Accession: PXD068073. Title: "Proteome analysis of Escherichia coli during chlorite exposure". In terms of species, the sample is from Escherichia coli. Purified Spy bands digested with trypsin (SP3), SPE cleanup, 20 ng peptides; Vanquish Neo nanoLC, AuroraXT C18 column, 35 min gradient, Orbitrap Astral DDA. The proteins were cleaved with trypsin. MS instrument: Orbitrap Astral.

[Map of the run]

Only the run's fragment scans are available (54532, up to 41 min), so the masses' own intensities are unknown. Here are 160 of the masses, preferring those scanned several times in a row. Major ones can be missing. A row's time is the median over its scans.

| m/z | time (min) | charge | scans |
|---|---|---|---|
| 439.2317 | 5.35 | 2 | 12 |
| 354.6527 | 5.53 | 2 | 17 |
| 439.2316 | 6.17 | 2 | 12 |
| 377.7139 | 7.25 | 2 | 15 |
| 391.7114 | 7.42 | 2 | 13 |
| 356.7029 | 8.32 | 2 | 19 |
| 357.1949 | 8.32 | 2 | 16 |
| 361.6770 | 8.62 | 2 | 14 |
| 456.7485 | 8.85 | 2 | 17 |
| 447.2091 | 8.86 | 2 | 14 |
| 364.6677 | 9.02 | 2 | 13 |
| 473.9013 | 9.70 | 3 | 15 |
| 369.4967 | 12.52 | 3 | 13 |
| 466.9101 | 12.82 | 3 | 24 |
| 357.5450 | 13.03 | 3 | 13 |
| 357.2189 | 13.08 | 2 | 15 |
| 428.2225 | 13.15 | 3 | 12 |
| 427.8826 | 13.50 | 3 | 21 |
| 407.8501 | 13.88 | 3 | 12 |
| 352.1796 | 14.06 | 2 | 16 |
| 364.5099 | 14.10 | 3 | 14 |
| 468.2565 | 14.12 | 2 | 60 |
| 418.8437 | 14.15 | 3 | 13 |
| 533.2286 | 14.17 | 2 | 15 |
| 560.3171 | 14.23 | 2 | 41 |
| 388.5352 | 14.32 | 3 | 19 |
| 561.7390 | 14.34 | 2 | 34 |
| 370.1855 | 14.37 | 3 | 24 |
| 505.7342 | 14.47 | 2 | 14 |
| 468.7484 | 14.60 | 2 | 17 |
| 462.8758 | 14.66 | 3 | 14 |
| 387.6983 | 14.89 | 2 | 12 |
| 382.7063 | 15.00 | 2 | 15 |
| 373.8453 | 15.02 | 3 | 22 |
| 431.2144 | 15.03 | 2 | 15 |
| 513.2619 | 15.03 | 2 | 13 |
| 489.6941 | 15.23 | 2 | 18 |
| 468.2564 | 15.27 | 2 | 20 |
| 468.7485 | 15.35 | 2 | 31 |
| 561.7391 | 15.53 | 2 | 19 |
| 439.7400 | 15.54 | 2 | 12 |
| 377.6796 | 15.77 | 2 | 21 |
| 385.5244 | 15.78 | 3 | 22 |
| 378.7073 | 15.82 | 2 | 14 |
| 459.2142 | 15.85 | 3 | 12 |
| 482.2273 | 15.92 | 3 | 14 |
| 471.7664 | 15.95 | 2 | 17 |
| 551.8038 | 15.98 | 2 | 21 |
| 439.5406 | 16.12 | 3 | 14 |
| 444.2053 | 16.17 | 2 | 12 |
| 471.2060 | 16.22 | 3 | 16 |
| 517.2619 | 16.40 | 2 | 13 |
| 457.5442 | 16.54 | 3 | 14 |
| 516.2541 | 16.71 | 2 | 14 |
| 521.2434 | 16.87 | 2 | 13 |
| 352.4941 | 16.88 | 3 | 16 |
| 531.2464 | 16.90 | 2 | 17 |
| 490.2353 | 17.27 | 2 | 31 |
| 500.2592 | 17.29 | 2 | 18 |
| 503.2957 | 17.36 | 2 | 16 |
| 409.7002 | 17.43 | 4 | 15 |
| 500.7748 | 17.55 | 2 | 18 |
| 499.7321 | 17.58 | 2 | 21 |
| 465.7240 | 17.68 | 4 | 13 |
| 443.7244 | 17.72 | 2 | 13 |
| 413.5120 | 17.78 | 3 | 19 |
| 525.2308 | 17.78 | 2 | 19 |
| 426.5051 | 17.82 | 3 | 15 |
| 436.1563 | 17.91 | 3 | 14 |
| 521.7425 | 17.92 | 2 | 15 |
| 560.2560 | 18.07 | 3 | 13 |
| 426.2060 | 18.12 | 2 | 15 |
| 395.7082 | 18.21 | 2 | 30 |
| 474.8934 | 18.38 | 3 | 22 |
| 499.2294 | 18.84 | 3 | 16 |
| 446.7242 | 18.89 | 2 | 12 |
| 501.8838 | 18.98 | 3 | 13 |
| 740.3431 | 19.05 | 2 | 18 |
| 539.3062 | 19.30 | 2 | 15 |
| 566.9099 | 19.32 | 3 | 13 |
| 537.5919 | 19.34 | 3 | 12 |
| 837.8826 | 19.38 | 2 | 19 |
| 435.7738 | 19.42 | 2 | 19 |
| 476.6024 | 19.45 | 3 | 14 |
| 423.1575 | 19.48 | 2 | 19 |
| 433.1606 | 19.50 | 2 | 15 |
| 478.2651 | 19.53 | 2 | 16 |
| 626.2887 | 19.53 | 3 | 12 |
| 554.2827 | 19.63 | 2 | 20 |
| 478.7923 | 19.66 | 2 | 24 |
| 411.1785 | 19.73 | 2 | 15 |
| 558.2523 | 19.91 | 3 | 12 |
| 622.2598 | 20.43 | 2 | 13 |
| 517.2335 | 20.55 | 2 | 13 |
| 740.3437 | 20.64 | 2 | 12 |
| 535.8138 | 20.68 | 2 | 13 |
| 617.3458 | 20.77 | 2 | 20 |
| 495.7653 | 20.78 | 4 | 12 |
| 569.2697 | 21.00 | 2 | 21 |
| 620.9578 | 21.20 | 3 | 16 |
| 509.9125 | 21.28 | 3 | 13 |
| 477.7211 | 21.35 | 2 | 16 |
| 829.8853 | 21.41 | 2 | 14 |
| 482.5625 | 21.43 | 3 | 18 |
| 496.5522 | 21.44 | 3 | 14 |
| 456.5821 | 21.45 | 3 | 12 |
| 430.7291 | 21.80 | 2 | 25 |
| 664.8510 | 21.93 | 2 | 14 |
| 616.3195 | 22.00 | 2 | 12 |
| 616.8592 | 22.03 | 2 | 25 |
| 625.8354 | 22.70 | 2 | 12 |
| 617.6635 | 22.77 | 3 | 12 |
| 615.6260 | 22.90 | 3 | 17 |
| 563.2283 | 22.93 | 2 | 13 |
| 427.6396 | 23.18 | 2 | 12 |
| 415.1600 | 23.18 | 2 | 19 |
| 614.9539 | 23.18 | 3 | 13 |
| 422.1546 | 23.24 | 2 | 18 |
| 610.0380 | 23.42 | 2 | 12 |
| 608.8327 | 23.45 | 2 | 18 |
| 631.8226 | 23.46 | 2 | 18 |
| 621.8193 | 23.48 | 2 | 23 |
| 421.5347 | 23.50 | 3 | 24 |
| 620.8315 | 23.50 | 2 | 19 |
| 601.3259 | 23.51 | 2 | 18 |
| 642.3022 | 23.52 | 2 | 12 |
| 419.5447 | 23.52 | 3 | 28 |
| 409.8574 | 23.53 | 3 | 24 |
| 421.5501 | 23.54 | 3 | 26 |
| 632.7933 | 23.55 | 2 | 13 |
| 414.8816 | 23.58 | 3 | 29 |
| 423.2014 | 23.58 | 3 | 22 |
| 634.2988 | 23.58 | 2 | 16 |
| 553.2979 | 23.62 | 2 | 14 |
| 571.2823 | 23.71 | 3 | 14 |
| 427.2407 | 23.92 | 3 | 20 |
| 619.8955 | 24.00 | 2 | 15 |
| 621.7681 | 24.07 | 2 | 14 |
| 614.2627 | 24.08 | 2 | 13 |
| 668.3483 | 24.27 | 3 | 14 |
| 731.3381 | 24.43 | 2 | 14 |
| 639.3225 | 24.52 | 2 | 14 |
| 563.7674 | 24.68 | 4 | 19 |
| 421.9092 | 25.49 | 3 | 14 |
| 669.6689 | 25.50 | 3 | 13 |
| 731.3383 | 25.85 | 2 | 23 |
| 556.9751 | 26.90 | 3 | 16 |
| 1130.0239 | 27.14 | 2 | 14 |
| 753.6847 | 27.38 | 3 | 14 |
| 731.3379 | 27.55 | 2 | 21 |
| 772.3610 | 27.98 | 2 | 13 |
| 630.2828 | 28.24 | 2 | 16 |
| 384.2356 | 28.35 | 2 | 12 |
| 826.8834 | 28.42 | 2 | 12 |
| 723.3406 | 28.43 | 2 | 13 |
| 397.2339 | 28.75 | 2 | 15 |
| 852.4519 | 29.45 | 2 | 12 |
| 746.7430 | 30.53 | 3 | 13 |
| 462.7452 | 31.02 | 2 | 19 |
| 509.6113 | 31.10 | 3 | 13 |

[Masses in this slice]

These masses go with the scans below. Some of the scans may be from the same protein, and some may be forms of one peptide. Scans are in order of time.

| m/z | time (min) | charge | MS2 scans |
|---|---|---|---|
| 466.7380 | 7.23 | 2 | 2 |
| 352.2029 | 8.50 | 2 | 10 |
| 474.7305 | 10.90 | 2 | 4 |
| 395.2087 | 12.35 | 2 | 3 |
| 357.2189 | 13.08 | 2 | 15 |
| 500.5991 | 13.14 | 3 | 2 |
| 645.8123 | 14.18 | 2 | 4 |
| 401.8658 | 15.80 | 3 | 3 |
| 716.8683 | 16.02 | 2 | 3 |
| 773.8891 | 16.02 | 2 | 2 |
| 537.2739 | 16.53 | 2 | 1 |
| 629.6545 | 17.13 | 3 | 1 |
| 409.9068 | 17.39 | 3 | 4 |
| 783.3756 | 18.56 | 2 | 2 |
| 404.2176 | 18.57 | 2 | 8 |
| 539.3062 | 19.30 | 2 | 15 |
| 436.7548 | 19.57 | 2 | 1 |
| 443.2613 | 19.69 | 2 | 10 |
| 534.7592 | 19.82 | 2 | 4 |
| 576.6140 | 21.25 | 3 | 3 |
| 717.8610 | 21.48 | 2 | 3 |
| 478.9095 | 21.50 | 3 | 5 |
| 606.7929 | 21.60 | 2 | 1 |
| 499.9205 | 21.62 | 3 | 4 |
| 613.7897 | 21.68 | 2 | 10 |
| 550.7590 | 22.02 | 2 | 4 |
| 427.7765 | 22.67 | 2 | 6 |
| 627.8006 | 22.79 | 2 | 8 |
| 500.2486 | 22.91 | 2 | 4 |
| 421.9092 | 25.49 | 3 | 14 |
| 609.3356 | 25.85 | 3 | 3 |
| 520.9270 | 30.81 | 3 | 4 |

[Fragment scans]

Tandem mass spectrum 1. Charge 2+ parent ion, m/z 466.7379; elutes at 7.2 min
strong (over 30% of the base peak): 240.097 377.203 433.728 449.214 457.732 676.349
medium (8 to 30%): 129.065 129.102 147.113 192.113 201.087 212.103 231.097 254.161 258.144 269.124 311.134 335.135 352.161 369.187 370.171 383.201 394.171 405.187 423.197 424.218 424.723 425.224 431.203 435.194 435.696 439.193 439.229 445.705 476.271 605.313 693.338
Candidate: QQAEVTEK - very strong
From: Ribonuclease E (rne, P21513)
Labelled peaks:
  129.102 y1-H2O
  147.113 y1
  201.087 int. AE
  231.097 int. TE
  240.097 b2-NH3
  258.144 y2-H2O
  311.134 b3-NH3
  377.203 y3
  439.193 b4-H2O
  457.732 precursor-H2O²⁺
  476.271 y4
  605.313 y5
  676.349 y6

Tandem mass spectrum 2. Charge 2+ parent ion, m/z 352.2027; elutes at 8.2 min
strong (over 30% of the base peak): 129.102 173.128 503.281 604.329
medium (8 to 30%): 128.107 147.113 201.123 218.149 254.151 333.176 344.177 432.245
Candidate: VTAVDAK - very strong
From: Small ribosomal subunit protein bS1 (rpsA, P0AG69)
Labelled peaks:
  129.102 y1-H2O
  147.113 y1
  173.128 a2
  201.123 b2
  218.149 y2
  254.151 b3-H2O
  333.176 y3
  432.245 y4
  503.281 y5
  604.329 y6

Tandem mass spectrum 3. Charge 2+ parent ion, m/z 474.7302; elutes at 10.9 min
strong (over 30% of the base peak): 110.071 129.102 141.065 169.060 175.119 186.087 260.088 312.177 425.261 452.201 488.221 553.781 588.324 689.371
Candidate: SGDTYLHR - very strong
From: ATP-dependent RNA helicase SrmB (srmB, P21507)
Labelled peaks:
  110.071 Imm-H
  175.119 y1
  260.088 b3
  312.177 y2
  425.261 y3
  588.324 y4
  689.371 y5

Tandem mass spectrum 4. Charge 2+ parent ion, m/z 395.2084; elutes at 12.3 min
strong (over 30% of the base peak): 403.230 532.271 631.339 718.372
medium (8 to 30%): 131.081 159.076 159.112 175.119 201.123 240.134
Candidate: ASVEIDR - very strong
From: Large ribosomal subunit protein bL20 (rplT, P0A7L5)
Labelled peaks:
  131.081 a2
  159.076 b2
  175.119 y1
  240.134 b3-H2O
  403.230 y3
  532.271 y4
  631.339 y5
  718.372 y6

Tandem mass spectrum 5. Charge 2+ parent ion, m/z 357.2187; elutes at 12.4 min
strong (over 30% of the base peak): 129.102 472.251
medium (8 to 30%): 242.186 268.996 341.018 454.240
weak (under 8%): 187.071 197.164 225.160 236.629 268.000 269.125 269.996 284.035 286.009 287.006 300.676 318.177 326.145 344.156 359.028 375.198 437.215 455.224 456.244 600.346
Candidate: IKPGNGK - very strong
From: Small ribosomal subunit protein uS9 (rpsI, P0A7X5)
Labelled peaks:
  129.102 y1-H2O
  225.160 b2-NH3
  236.629 y5²⁺
  242.186 b2
  269.125 int. PGN
  300.676 y6²⁺
  318.177 y3
  326.145 int. PGNG
  375.198 y4
  455.224 y5-NH3
  472.251 y5
  600.346 y6

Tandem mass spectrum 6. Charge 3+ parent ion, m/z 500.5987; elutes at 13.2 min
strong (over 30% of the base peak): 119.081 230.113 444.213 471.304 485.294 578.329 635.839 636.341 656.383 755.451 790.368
Candidate: TQDGETLVGQPAKR - strong
From: Chaperone protein DnaK (dnaK, P0A6Z0)
Labelled peaks:
  230.113 b2
  471.304 y4
  485.294 y9²⁺
  578.329 y11²⁺
  635.839 y12²⁺
  656.383 y6
  755.451 y7

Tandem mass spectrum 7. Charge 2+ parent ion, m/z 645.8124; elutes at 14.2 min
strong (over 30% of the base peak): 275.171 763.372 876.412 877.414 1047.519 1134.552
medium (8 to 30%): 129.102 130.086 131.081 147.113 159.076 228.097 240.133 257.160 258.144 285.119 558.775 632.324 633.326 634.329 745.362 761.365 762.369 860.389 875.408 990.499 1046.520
Candidate: ASSGLNEDEIQK - very strong
From: Chaperone protein DnaK (dnaK, P0A6Z0)
Labelled peaks:
  129.102 y1-H2O
  130.086 y1-NH3
  131.081 a2
  147.113 y1
  159.076 b2
  228.097 b3-H2O
  257.160 y2-H2O
  258.144 y2-NH3
  275.171 y2
  285.119 b4-H2O
  632.324 y5
  761.365 y6
  875.408 y7

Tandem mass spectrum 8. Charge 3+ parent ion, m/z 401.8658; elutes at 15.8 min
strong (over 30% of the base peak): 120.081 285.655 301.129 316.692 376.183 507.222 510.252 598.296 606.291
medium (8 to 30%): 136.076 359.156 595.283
Candidate: SPHYIVMNDK - strong
From: Glutamate/gamma-aminobutyrate antiporter (gadC, P63235)
Labelled peaks:
  136.076 Imm-Y
  301.129 int. HY
  359.156 y3-NH3
  376.183 y3
  507.222 y4
  510.252 y8²⁺
  598.296 b5
  606.291 y5

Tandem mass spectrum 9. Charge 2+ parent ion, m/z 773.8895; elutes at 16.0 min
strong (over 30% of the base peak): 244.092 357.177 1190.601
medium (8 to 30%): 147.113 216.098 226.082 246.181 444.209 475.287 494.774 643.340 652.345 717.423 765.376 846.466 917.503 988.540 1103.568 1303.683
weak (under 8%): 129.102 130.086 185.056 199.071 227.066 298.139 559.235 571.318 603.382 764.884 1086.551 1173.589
Candidate: NELSDAAENKGTAVK - very strong
From: Small ribosomal subunit protein uS7 (rpsG, P66607)
Labelled peaks:
  129.102 y1-H2O
  130.086 y1-NH3
  147.113 y1
  216.098 a2
  226.082 b2-H2O
  227.066 b2-NH3
  244.092 b2
  246.181 y2
  357.177 b3
  444.209 b4
  475.287 y5
  494.774 y10²⁺
  559.235 b5
  603.382 y6
  643.340 y13-H2O²⁺
  652.345 y13²⁺
  717.423 y7
  764.884 precursor-H2O²⁺
  765.376 precursor-NH3²⁺
  846.466 y8
  917.503 y9
  988.540 y10
  1086.551 y11-NH3
  1103.568 y11
  1190.601 y12
  1303.683 y13

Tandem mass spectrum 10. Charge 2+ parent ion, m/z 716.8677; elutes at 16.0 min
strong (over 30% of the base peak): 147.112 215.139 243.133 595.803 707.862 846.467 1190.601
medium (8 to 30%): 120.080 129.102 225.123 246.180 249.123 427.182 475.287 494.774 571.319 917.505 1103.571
Relative to scan 9, this peptide measures about 114.04 Da lighter. The peaks in common include that scan's y1, y2, y5, y8, y9, y10²⁺, y11 and y12. Shifted by that mass: that scan's b3 to 243.133 (b2 here).
Candidate: ELSDAAENKGTAVK - very strong
From: Small ribosomal subunit protein uS7 (rpsG, P66607)
Labelled peaks:
  129.102 y1-H2O
  147.112 y1
  215.139 a2
  225.123 b2-H2O
  243.133 b2
  246.180 y2
  427.182 b4-H2O
  475.287 y5
  494.774 y10²⁺
  595.803 y12²⁺
  707.862 precursor-H2O²⁺
  846.467 y8
  917.505 y9
  1103.571 y11
  1190.601 y12

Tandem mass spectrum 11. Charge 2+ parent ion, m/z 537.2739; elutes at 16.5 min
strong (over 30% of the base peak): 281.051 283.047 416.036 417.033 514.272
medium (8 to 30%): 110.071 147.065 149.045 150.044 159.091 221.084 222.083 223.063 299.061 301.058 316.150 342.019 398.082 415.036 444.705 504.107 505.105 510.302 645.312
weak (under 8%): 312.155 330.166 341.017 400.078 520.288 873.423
Candidate: LSEVMPGAGGR - strong
From: Ribonuclease I (rna, P21338)
Labelled peaks:
  312.155 b3-H2O
  330.166 b3
  514.272 y6
  645.312 y7
  873.423 y9

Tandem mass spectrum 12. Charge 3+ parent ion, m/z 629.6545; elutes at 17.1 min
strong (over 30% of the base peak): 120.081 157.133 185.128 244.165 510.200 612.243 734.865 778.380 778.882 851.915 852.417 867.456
Candidate: ALFSGGEETKPTEQPAPK - strong
From: Ribonuclease E (rne, P21513)
Labelled peaks:
  120.081 Imm-F
  157.133 a2
  185.128 b2
  244.165 y2
  734.865 y14²⁺
  778.380 y15²⁺
  778.882 y15²⁺ M+1
  851.915 y16²⁺
  852.417 y16²⁺ M+1
  867.456 y8

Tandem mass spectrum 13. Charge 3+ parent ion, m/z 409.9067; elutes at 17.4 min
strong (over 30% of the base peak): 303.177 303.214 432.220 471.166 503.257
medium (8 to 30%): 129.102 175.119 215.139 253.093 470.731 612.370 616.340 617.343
Candidate: VKAALELAEQR - very strong
From: Small ribosomal subunit protein uS4 (rpsD, P0A7W0)
Labelled peaks:
  175.119 y1
  303.177 y2
  432.220 y3
  503.257 y4
  612.370 b6
  616.340 y5

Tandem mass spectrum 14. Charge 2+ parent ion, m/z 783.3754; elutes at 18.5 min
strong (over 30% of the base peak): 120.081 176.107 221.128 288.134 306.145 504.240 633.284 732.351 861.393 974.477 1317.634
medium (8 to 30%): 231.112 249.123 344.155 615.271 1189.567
Candidate: FTGANTLEVEGENGK - very strong
From: Dihydrolipoyl dehydrogenase (lpdA, P0A9P2)
Labelled peaks:
  120.081 Imm-F
  221.128 a2
  231.112 b2-H2O
  249.123 b2
  288.134 b3-H2O
  306.145 b3
  344.155 int. TGAN
  504.240 y5
  615.271 y6-H2O
  633.284 y6
  732.351 y7
  861.393 y8
  974.477 y9
  1189.567 y11
  1317.634 y13

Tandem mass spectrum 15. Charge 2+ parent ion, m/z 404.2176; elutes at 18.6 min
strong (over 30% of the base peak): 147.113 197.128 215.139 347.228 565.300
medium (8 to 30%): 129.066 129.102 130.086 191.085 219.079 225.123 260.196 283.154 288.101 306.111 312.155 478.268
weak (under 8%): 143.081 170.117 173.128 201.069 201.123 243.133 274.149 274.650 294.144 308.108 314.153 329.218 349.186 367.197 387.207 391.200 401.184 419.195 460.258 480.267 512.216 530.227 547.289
Candidate: EISMSIK - very strong
From: Small ribosomal subunit protein uS13 (rpsM, P0A7T1)
Labelled peaks:
  129.102 y1-H2O
  130.086 y1-NH3
  147.113 y1
  173.128 int. IS-CO
  191.085 int. SM-CO
  201.069 int. SM-H2O
  201.123 int. IS
  215.139 a2
  219.079 int. SM
  225.123 b2-H2O
  243.133 b2
  260.196 y2
  274.149 y5-H2O²⁺
  283.154 y5²⁺
  288.101 int. SMS-H2O
  306.111 int. SMS
  312.155 b3-H2O
  329.218 y3-H2O
  347.228 y3
  419.195 int. ISMS
  460.258 y4-H2O
  478.268 y4
  530.227 b5-H2O
  547.289 y5-H2O
  565.300 y5

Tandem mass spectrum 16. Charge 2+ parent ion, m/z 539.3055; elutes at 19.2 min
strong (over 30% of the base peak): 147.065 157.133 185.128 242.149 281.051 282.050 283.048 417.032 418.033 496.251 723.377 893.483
Candidate: IAGINIPDHK - strong
From: Small ribosomal subunit protein uS13 (rpsM, P0A7T1)
Labelled peaks:
  157.133 a2
  185.128 b2
  242.149 b3
  496.251 y4
  723.377 y6
  893.483 y8

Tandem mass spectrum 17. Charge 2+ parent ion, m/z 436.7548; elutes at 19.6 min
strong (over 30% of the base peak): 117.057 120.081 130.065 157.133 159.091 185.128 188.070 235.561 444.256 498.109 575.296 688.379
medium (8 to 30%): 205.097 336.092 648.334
Candidate: ALIMAPTR - strong
From: ATP-dependent RNA helicase RhlB (rhlB, Q8XAT4)
Labelled peaks:
  157.133 a2
  185.128 b2
  444.256 y4
  575.296 y5
  688.379 y6

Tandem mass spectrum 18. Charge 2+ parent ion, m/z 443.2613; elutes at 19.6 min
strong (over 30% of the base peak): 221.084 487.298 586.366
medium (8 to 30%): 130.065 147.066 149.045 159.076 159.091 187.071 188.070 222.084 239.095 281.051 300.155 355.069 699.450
Candidate: DAIVAQLR - strong
From: 23S rRNA (guanine(745)-N(1))-methyltransferase (rlmA, P36999)
Labelled peaks:
  159.076 a2
  187.071 b2
  300.155 b3
  487.298 y4
  586.366 y5
  699.450 y6

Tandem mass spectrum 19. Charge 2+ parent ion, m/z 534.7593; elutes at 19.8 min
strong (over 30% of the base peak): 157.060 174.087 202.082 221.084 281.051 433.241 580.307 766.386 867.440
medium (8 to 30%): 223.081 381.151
Candidate: NSTWFANTK - very strong
From: Small ribosomal subunit protein uS3 (rpsC, P0A7V5)
Labelled peaks:
  174.087 a2
  202.082 b2
  433.241 y4
  580.307 y5
  766.386 y6
  867.440 y7

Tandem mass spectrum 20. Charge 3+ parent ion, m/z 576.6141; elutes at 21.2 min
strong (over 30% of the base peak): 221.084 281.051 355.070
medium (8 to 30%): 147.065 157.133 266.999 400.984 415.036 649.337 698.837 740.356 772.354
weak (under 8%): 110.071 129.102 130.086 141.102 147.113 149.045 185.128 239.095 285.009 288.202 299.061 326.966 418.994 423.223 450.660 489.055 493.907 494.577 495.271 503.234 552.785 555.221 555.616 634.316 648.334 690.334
Candidate: ALM[+15.9949]EYDESLRSELR - strong
From: Small ribosomal subunit protein uS9 (rpsI, P0A7X5)
Labelled peaks:
  157.133 a2
  185.128 b2
  288.202 y2
  495.271 y8²⁺
  552.785 y9²⁺
  634.316 y10²⁺
  698.837 y11²⁺
  740.356 y12-CH4SO²⁺
  772.354 y12²⁺

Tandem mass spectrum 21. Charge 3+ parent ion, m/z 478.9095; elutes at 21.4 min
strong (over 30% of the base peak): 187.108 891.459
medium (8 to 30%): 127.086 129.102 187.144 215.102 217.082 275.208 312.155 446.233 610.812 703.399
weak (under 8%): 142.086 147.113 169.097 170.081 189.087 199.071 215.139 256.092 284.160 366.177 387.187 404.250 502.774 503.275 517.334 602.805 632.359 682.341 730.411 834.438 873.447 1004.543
Candidate: DVDTLGMADIEKK - very strong
From: Dihydrolipoyllysine-residue succinyltransferase component of 2-oxoglutarate dehydrogenase complex (sucB, P0AFG7)
Labelled peaks:
  129.102 y1-H2O
  147.113 y1
  187.108 a2
  187.144 int. TL-CO
  189.087 int. DT-CO
  199.071 int. DT-H2O
  215.102 b2
  215.139 int. TL
  217.082 int. DT
  275.208 y2
  387.187 int. DTLG
  404.250 y3
  446.233 y8²⁺
  502.774 y9²⁺
  503.275 y9²⁺ M+1
  517.334 y4
  610.812 y11²⁺
  632.359 y5
  703.399 y6
  834.438 y7
  873.447 y8-H2O
  891.459 y8
  1004.543 y9

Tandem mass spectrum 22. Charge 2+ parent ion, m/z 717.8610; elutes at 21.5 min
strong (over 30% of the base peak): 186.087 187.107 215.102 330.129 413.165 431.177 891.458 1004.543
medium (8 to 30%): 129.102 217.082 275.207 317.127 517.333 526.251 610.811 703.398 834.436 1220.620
Same neutral mass as scan 21, in a different charge state and at about the same time. Shared peaks include that scan's b2, y2, y4, y6, y7, y8, y9 and y11²⁺.
Candidate: DVDTLGMADIEKK - very strong
From: Dihydrolipoyllysine-residue succinyltransferase component of 2-oxoglutarate dehydrogenase complex (sucB, P0AFG7)
Labelled peaks:
  129.102 y1-H2O
  187.107 a2
  215.102 b2
  217.082 int. DT
  275.207 y2
  330.129 b3
  413.165 b4-H2O
  431.177 b4
  517.333 y4
  526.251 b5-H2O
  610.811 y11²⁺
  703.398 y6
  834.436 y7
  891.458 y8
  1004.543 y9
  1220.620 y11

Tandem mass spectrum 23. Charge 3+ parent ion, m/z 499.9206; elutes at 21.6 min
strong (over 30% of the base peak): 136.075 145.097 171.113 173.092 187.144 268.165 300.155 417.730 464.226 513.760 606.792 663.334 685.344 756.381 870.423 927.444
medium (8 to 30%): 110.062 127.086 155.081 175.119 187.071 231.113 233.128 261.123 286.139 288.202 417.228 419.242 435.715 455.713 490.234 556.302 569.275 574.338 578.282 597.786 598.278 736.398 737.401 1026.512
Candidate: ATLGEVGNAEHMLR - very strong
From: Large ribosomal subunit protein uL2 (rplB, P60424)
Labelled peaks:
  145.097 a2
  155.081 b2-H2O
  171.113 int. LG
  173.092 b2
  175.119 y1
  187.071 int. GE
  268.165 b3-H2O
  286.139 int. GEV
  288.202 y2
  300.155 int. LGE
  419.242 y3
  435.715 y7²⁺
  455.713 y8-NH3²⁺
  464.226 y8²⁺
  513.760 y9²⁺
  556.302 y4
  569.275 y10-H2O²⁺
  578.282 y10²⁺
  597.786 y11-H2O²⁺
  598.278 y11-NH3²⁺
  606.792 y11²⁺
  663.334 y12²⁺
  685.344 y5
  756.381 y6
  870.423 y7
  927.444 y8
  1026.512 y9

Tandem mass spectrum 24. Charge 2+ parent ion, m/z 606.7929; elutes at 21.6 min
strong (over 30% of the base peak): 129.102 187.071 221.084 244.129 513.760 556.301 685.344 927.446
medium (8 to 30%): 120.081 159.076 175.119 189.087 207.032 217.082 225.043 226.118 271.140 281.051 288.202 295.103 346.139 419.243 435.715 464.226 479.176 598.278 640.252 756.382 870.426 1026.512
Relative to scan 23, this peptide measures about 285.17 Da lighter. Recurring here: scan 23's y5, y6, y7, y7²⁺, y8, y8²⁺, y9 and y9²⁺.
Candidate: GEVGNAEHMLR - very strong
From: Large ribosomal subunit protein uL2 (rplB, P60424)
Labelled peaks:
  159.076 a2
  175.119 y1
  187.071 b2
  271.140 int. VGN
  288.202 y2
  419.243 y3
  435.715 y7²⁺
  464.226 y8²⁺
  513.760 y9²⁺
  556.301 y4
  598.278 precursor-NH3²⁺
  640.252 b7-NH3
  685.344 y5
  756.382 y6
  870.426 y7
  927.446 y8
  1026.512 y9

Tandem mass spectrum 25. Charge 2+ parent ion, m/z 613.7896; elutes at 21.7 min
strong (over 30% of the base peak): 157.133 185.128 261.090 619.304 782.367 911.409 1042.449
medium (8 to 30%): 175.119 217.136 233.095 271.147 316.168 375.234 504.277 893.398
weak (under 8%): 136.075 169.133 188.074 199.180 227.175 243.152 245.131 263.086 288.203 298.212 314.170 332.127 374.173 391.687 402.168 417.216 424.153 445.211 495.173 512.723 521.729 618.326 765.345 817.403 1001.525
Relative to scan 20, the neutral mass is about 501.26 Da lighter. Recurring here: that scan's b2 and y2. Shifted by that mass, divided by the ion's charge: scan 20's y12²⁺ to 521.729 (y8²⁺ here).
Candidate: ALMEYDESLR - very strong
From: Small ribosomal subunit protein uS9 (rpsI, P0A7X5)
Labelled peaks:
  136.075 Imm-Y
  157.133 a2
  175.119 y1
  185.128 b2
  217.136 int. LM-CO
  233.095 int. ME-CO
  245.131 int. LM
  261.090 int. ME
  288.203 y2
  316.168 b3
  374.173 int. LME
  375.234 y3
  391.687 y6²⁺
  417.216 a4
  424.153 int. MEY
  445.211 b4
  495.173 int. YDES
  504.277 y4
  512.723 y8-H2O²⁺
  521.729 y8²⁺
  619.304 y5
  765.345 y6-NH3
  782.367 y6
  893.398 y7-H2O
  911.409 y7
  1042.449 y8

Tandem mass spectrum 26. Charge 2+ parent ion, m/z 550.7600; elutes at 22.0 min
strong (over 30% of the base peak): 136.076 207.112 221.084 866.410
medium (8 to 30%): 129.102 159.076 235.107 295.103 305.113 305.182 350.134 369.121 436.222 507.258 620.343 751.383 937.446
Candidate: YADMLAMSAK - very strong
From: Tryptophanase (tnaA, P0A853)
Labelled peaks:
  129.102 y1-H2O
  136.076 Imm-Y
  159.076 int. SA
  207.112 a2
  235.107 b2
  305.182 y3
  350.134 b3
  436.222 y4
  507.258 y5
  620.343 y6
  751.383 y7
  866.410 y8
  937.446 y9

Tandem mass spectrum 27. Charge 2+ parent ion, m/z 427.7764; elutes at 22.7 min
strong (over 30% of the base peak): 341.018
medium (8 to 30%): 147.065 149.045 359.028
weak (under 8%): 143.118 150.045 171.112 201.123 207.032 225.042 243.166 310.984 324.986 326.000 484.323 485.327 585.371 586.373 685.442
Candidate: GLVTPVLR - strong
From: Dihydrolipoyllysine-residue succinyltransferase component of 2-oxoglutarate dehydrogenase complex (sucB, P0AFG7)
Labelled peaks:
  143.118 a2
  171.112 b2
  484.323 y4
  585.371 y5

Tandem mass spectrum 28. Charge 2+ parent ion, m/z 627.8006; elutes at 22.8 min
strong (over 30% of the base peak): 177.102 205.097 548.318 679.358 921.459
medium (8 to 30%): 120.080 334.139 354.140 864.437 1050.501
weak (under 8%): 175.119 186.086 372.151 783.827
Candidate: GFEGGQMPLYR - very strong
From: Large ribosomal subunit protein uL15 (rplO, P02413)
Labelled peaks:
  120.080 Imm-F
  175.119 y1
  177.102 a2
  186.086 int. GQ
  205.097 b2
  334.139 b3
  372.151 int. EGGQ
  548.318 y4
  679.358 y5
  864.437 y7
  921.459 y8
  1050.501 y9

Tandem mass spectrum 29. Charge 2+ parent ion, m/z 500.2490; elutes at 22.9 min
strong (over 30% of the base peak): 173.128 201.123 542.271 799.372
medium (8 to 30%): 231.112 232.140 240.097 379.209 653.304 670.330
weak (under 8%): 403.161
Candidate: SLEQYFGR - very strong
From: Small ribosomal subunit protein uS9 (rpsI, P0A7X5)
Labelled peaks:
  173.128 a2
  201.123 b2
  232.140 y2
  379.209 y3
  542.271 y4
  653.304 y5-NH3
  670.330 y5
  799.372 y6

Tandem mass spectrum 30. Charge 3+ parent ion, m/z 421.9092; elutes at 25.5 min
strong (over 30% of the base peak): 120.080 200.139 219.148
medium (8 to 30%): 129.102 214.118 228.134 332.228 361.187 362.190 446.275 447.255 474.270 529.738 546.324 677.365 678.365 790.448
Candidate: FVNILMVDGKK - very strong
From: Small ribosomal subunit protein uS7 (rpsG, P66607)
Labelled peaks:
  120.080 Imm-F
  129.102 y1-H2O
  200.139 int. NI-CO
  214.118 int. VN
  219.148 a2
  228.134 int. NI
  332.228 y3
  361.187 b3
  446.275 a4
  447.255 y4
  474.270 b4
  546.324 y5
  677.365 y6
  790.448 y7

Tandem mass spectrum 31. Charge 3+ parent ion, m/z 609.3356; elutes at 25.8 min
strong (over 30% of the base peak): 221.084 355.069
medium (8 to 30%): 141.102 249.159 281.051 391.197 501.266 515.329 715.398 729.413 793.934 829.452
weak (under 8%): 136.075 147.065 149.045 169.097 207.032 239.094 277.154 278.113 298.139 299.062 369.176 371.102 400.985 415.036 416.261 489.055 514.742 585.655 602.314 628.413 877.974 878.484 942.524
Candidate: APAEPQRYDAVLVAIGR - very strong
From: Dihydrolipoyl dehydrogenase (lpdA, P0A9P2)
Labelled peaks:
  136.075 Imm-Y
  141.102 a2
  169.097 b2
  298.139 int. PAE
  369.176 b4
  416.261 y4
  514.742 b9²⁺
  515.329 y5
  585.655 y16³⁺
  628.413 y6
  729.413 y13²⁺
  793.934 y14²⁺
  829.452 y15²⁺
  877.974 y16²⁺
  878.484 y16²⁺ M+1
Another precursor seems to contribute: IYNILTPEQK [z=2] - b2 277.154, b3 391.197, y4 501.266, y5 602.314, y6 715.398, y8 942.524

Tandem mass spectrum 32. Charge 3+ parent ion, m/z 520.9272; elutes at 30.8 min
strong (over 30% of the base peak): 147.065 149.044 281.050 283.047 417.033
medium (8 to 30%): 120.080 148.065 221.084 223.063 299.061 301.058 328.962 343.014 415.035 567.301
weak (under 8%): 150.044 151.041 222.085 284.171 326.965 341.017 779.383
Candidate: M[+15.9949]VQLFFPDPWHK - strong
From: tRNA (guanine-N(7)-)-methyltransferase (trmB, P0A8I6)
Labelled peaks:
  120.080 Imm-F
  284.171 y2
  567.301 y4
  779.383 y6

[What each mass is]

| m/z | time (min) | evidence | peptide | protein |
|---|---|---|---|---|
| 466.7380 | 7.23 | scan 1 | QQAEVTEK | rne |
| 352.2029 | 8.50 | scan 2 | VTAVDAK | rpsA |
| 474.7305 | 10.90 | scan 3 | SGDTYLHR | srmB |
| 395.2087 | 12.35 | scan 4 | ASVEIDR | rplT |
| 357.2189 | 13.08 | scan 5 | IKPGNGK | rpsI |
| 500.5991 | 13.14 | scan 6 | TQDGETLVGQPAKR | dnaK |
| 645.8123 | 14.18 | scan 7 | ASSGLNEDEIQK | dnaK |
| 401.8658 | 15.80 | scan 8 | SPHYIVMNDK | gadC |
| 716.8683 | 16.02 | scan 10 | ELSDAAENKGTAVK | rpsG |
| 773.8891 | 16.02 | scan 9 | NELSDAAENKGTAVK | rpsG |
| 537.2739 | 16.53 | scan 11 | LSEVMPGAGGR | rna |
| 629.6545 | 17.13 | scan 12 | ALFSGGEETKPTEQPAPK | rne |
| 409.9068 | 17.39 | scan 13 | VKAALELAEQR | rpsD |
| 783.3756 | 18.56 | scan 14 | FTGANTLEVEGENGK | lpdA |
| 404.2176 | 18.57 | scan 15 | EISMSIK | rpsM |
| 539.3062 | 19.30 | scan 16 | IAGINIPDHK | rpsM |
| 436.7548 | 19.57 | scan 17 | ALIMAPTR | rhlB |
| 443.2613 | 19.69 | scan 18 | DAIVAQLR | rlmA |
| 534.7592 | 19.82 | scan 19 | NSTWFANTK | rpsC |
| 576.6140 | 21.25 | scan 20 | ALM[+15.9949]EYDESLRSELR | rpsI |
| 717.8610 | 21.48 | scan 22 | DVDTLGMADIEKK | sucB |
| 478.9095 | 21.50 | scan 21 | DVDTLGMADIEKK | sucB |
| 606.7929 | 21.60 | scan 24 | GEVGNAEHMLR | rplB |
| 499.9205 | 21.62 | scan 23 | ATLGEVGNAEHMLR | rplB |
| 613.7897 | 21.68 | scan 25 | ALMEYDESLR | rpsI |
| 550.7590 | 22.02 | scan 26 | YADMLAMSAK | tnaA |
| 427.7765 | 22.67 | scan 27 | GLVTPVLR | sucB |
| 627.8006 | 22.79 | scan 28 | GFEGGQMPLYR | rplO |
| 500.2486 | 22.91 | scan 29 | SLEQYFGR | rpsI |
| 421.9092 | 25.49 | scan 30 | FVNILMVDGKK | rpsG |
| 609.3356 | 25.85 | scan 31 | APAEPQRYDAVLVAIGR | lpdA |
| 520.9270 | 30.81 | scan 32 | M[+15.9949]VQLFFPDPWHK | trmB |

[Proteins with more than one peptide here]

- Scans 1 and 12: 2 peptides of Ribonuclease E (rne, P21513). These scans cover residues 580-597 and 658-665 of its 1061 residues.
- Scans 5, 20, 25 and 29: 4 peptides of Small ribosomal subunit protein uS9 (rpsI, P0A7X5). These scans cover residues 21-27, 34-41 and 86-99 of its 130 residues.
- Scans 6 and 7: 2 peptides of Chaperone protein DnaK (dnaK, P0A6Z0). These scans cover residues 43-56 and 503-514 of its 638 residues.
- Scans 9, 10 and 30: 3 peptides of Small ribosomal subunit protein uS7 (rpsG, P66607). These scans cover residues 26-36 and 122-136 of its 156 residues.
- Scans 14 and 31: 2 peptides of Dihydrolipoyl dehydrogenase (lpdA, P0A9P2). These scans cover residues 119-133 and 257-273 of its 474 residues.
- Scans 15 and 16: 2 peptides of Small ribosomal subunit protein uS13 (rpsM, P0A7T1). These scans cover residues 4-13 and 72-78 of its 118 residues.
- Scans 21, 22 and 27: 2 peptides of Dihydrolipoyllysine-residue succinyltransferase component of 2-oxoglutarate dehydrogenase complex (sucB, P0AFG7). These scans cover residues 278-298 of its 405 residues.
- Scans 23 and 24: 2 peptides of Large ribosomal subunit protein uL2 (rplB, P60424). These scans cover residues 190-203 of its 273 residues.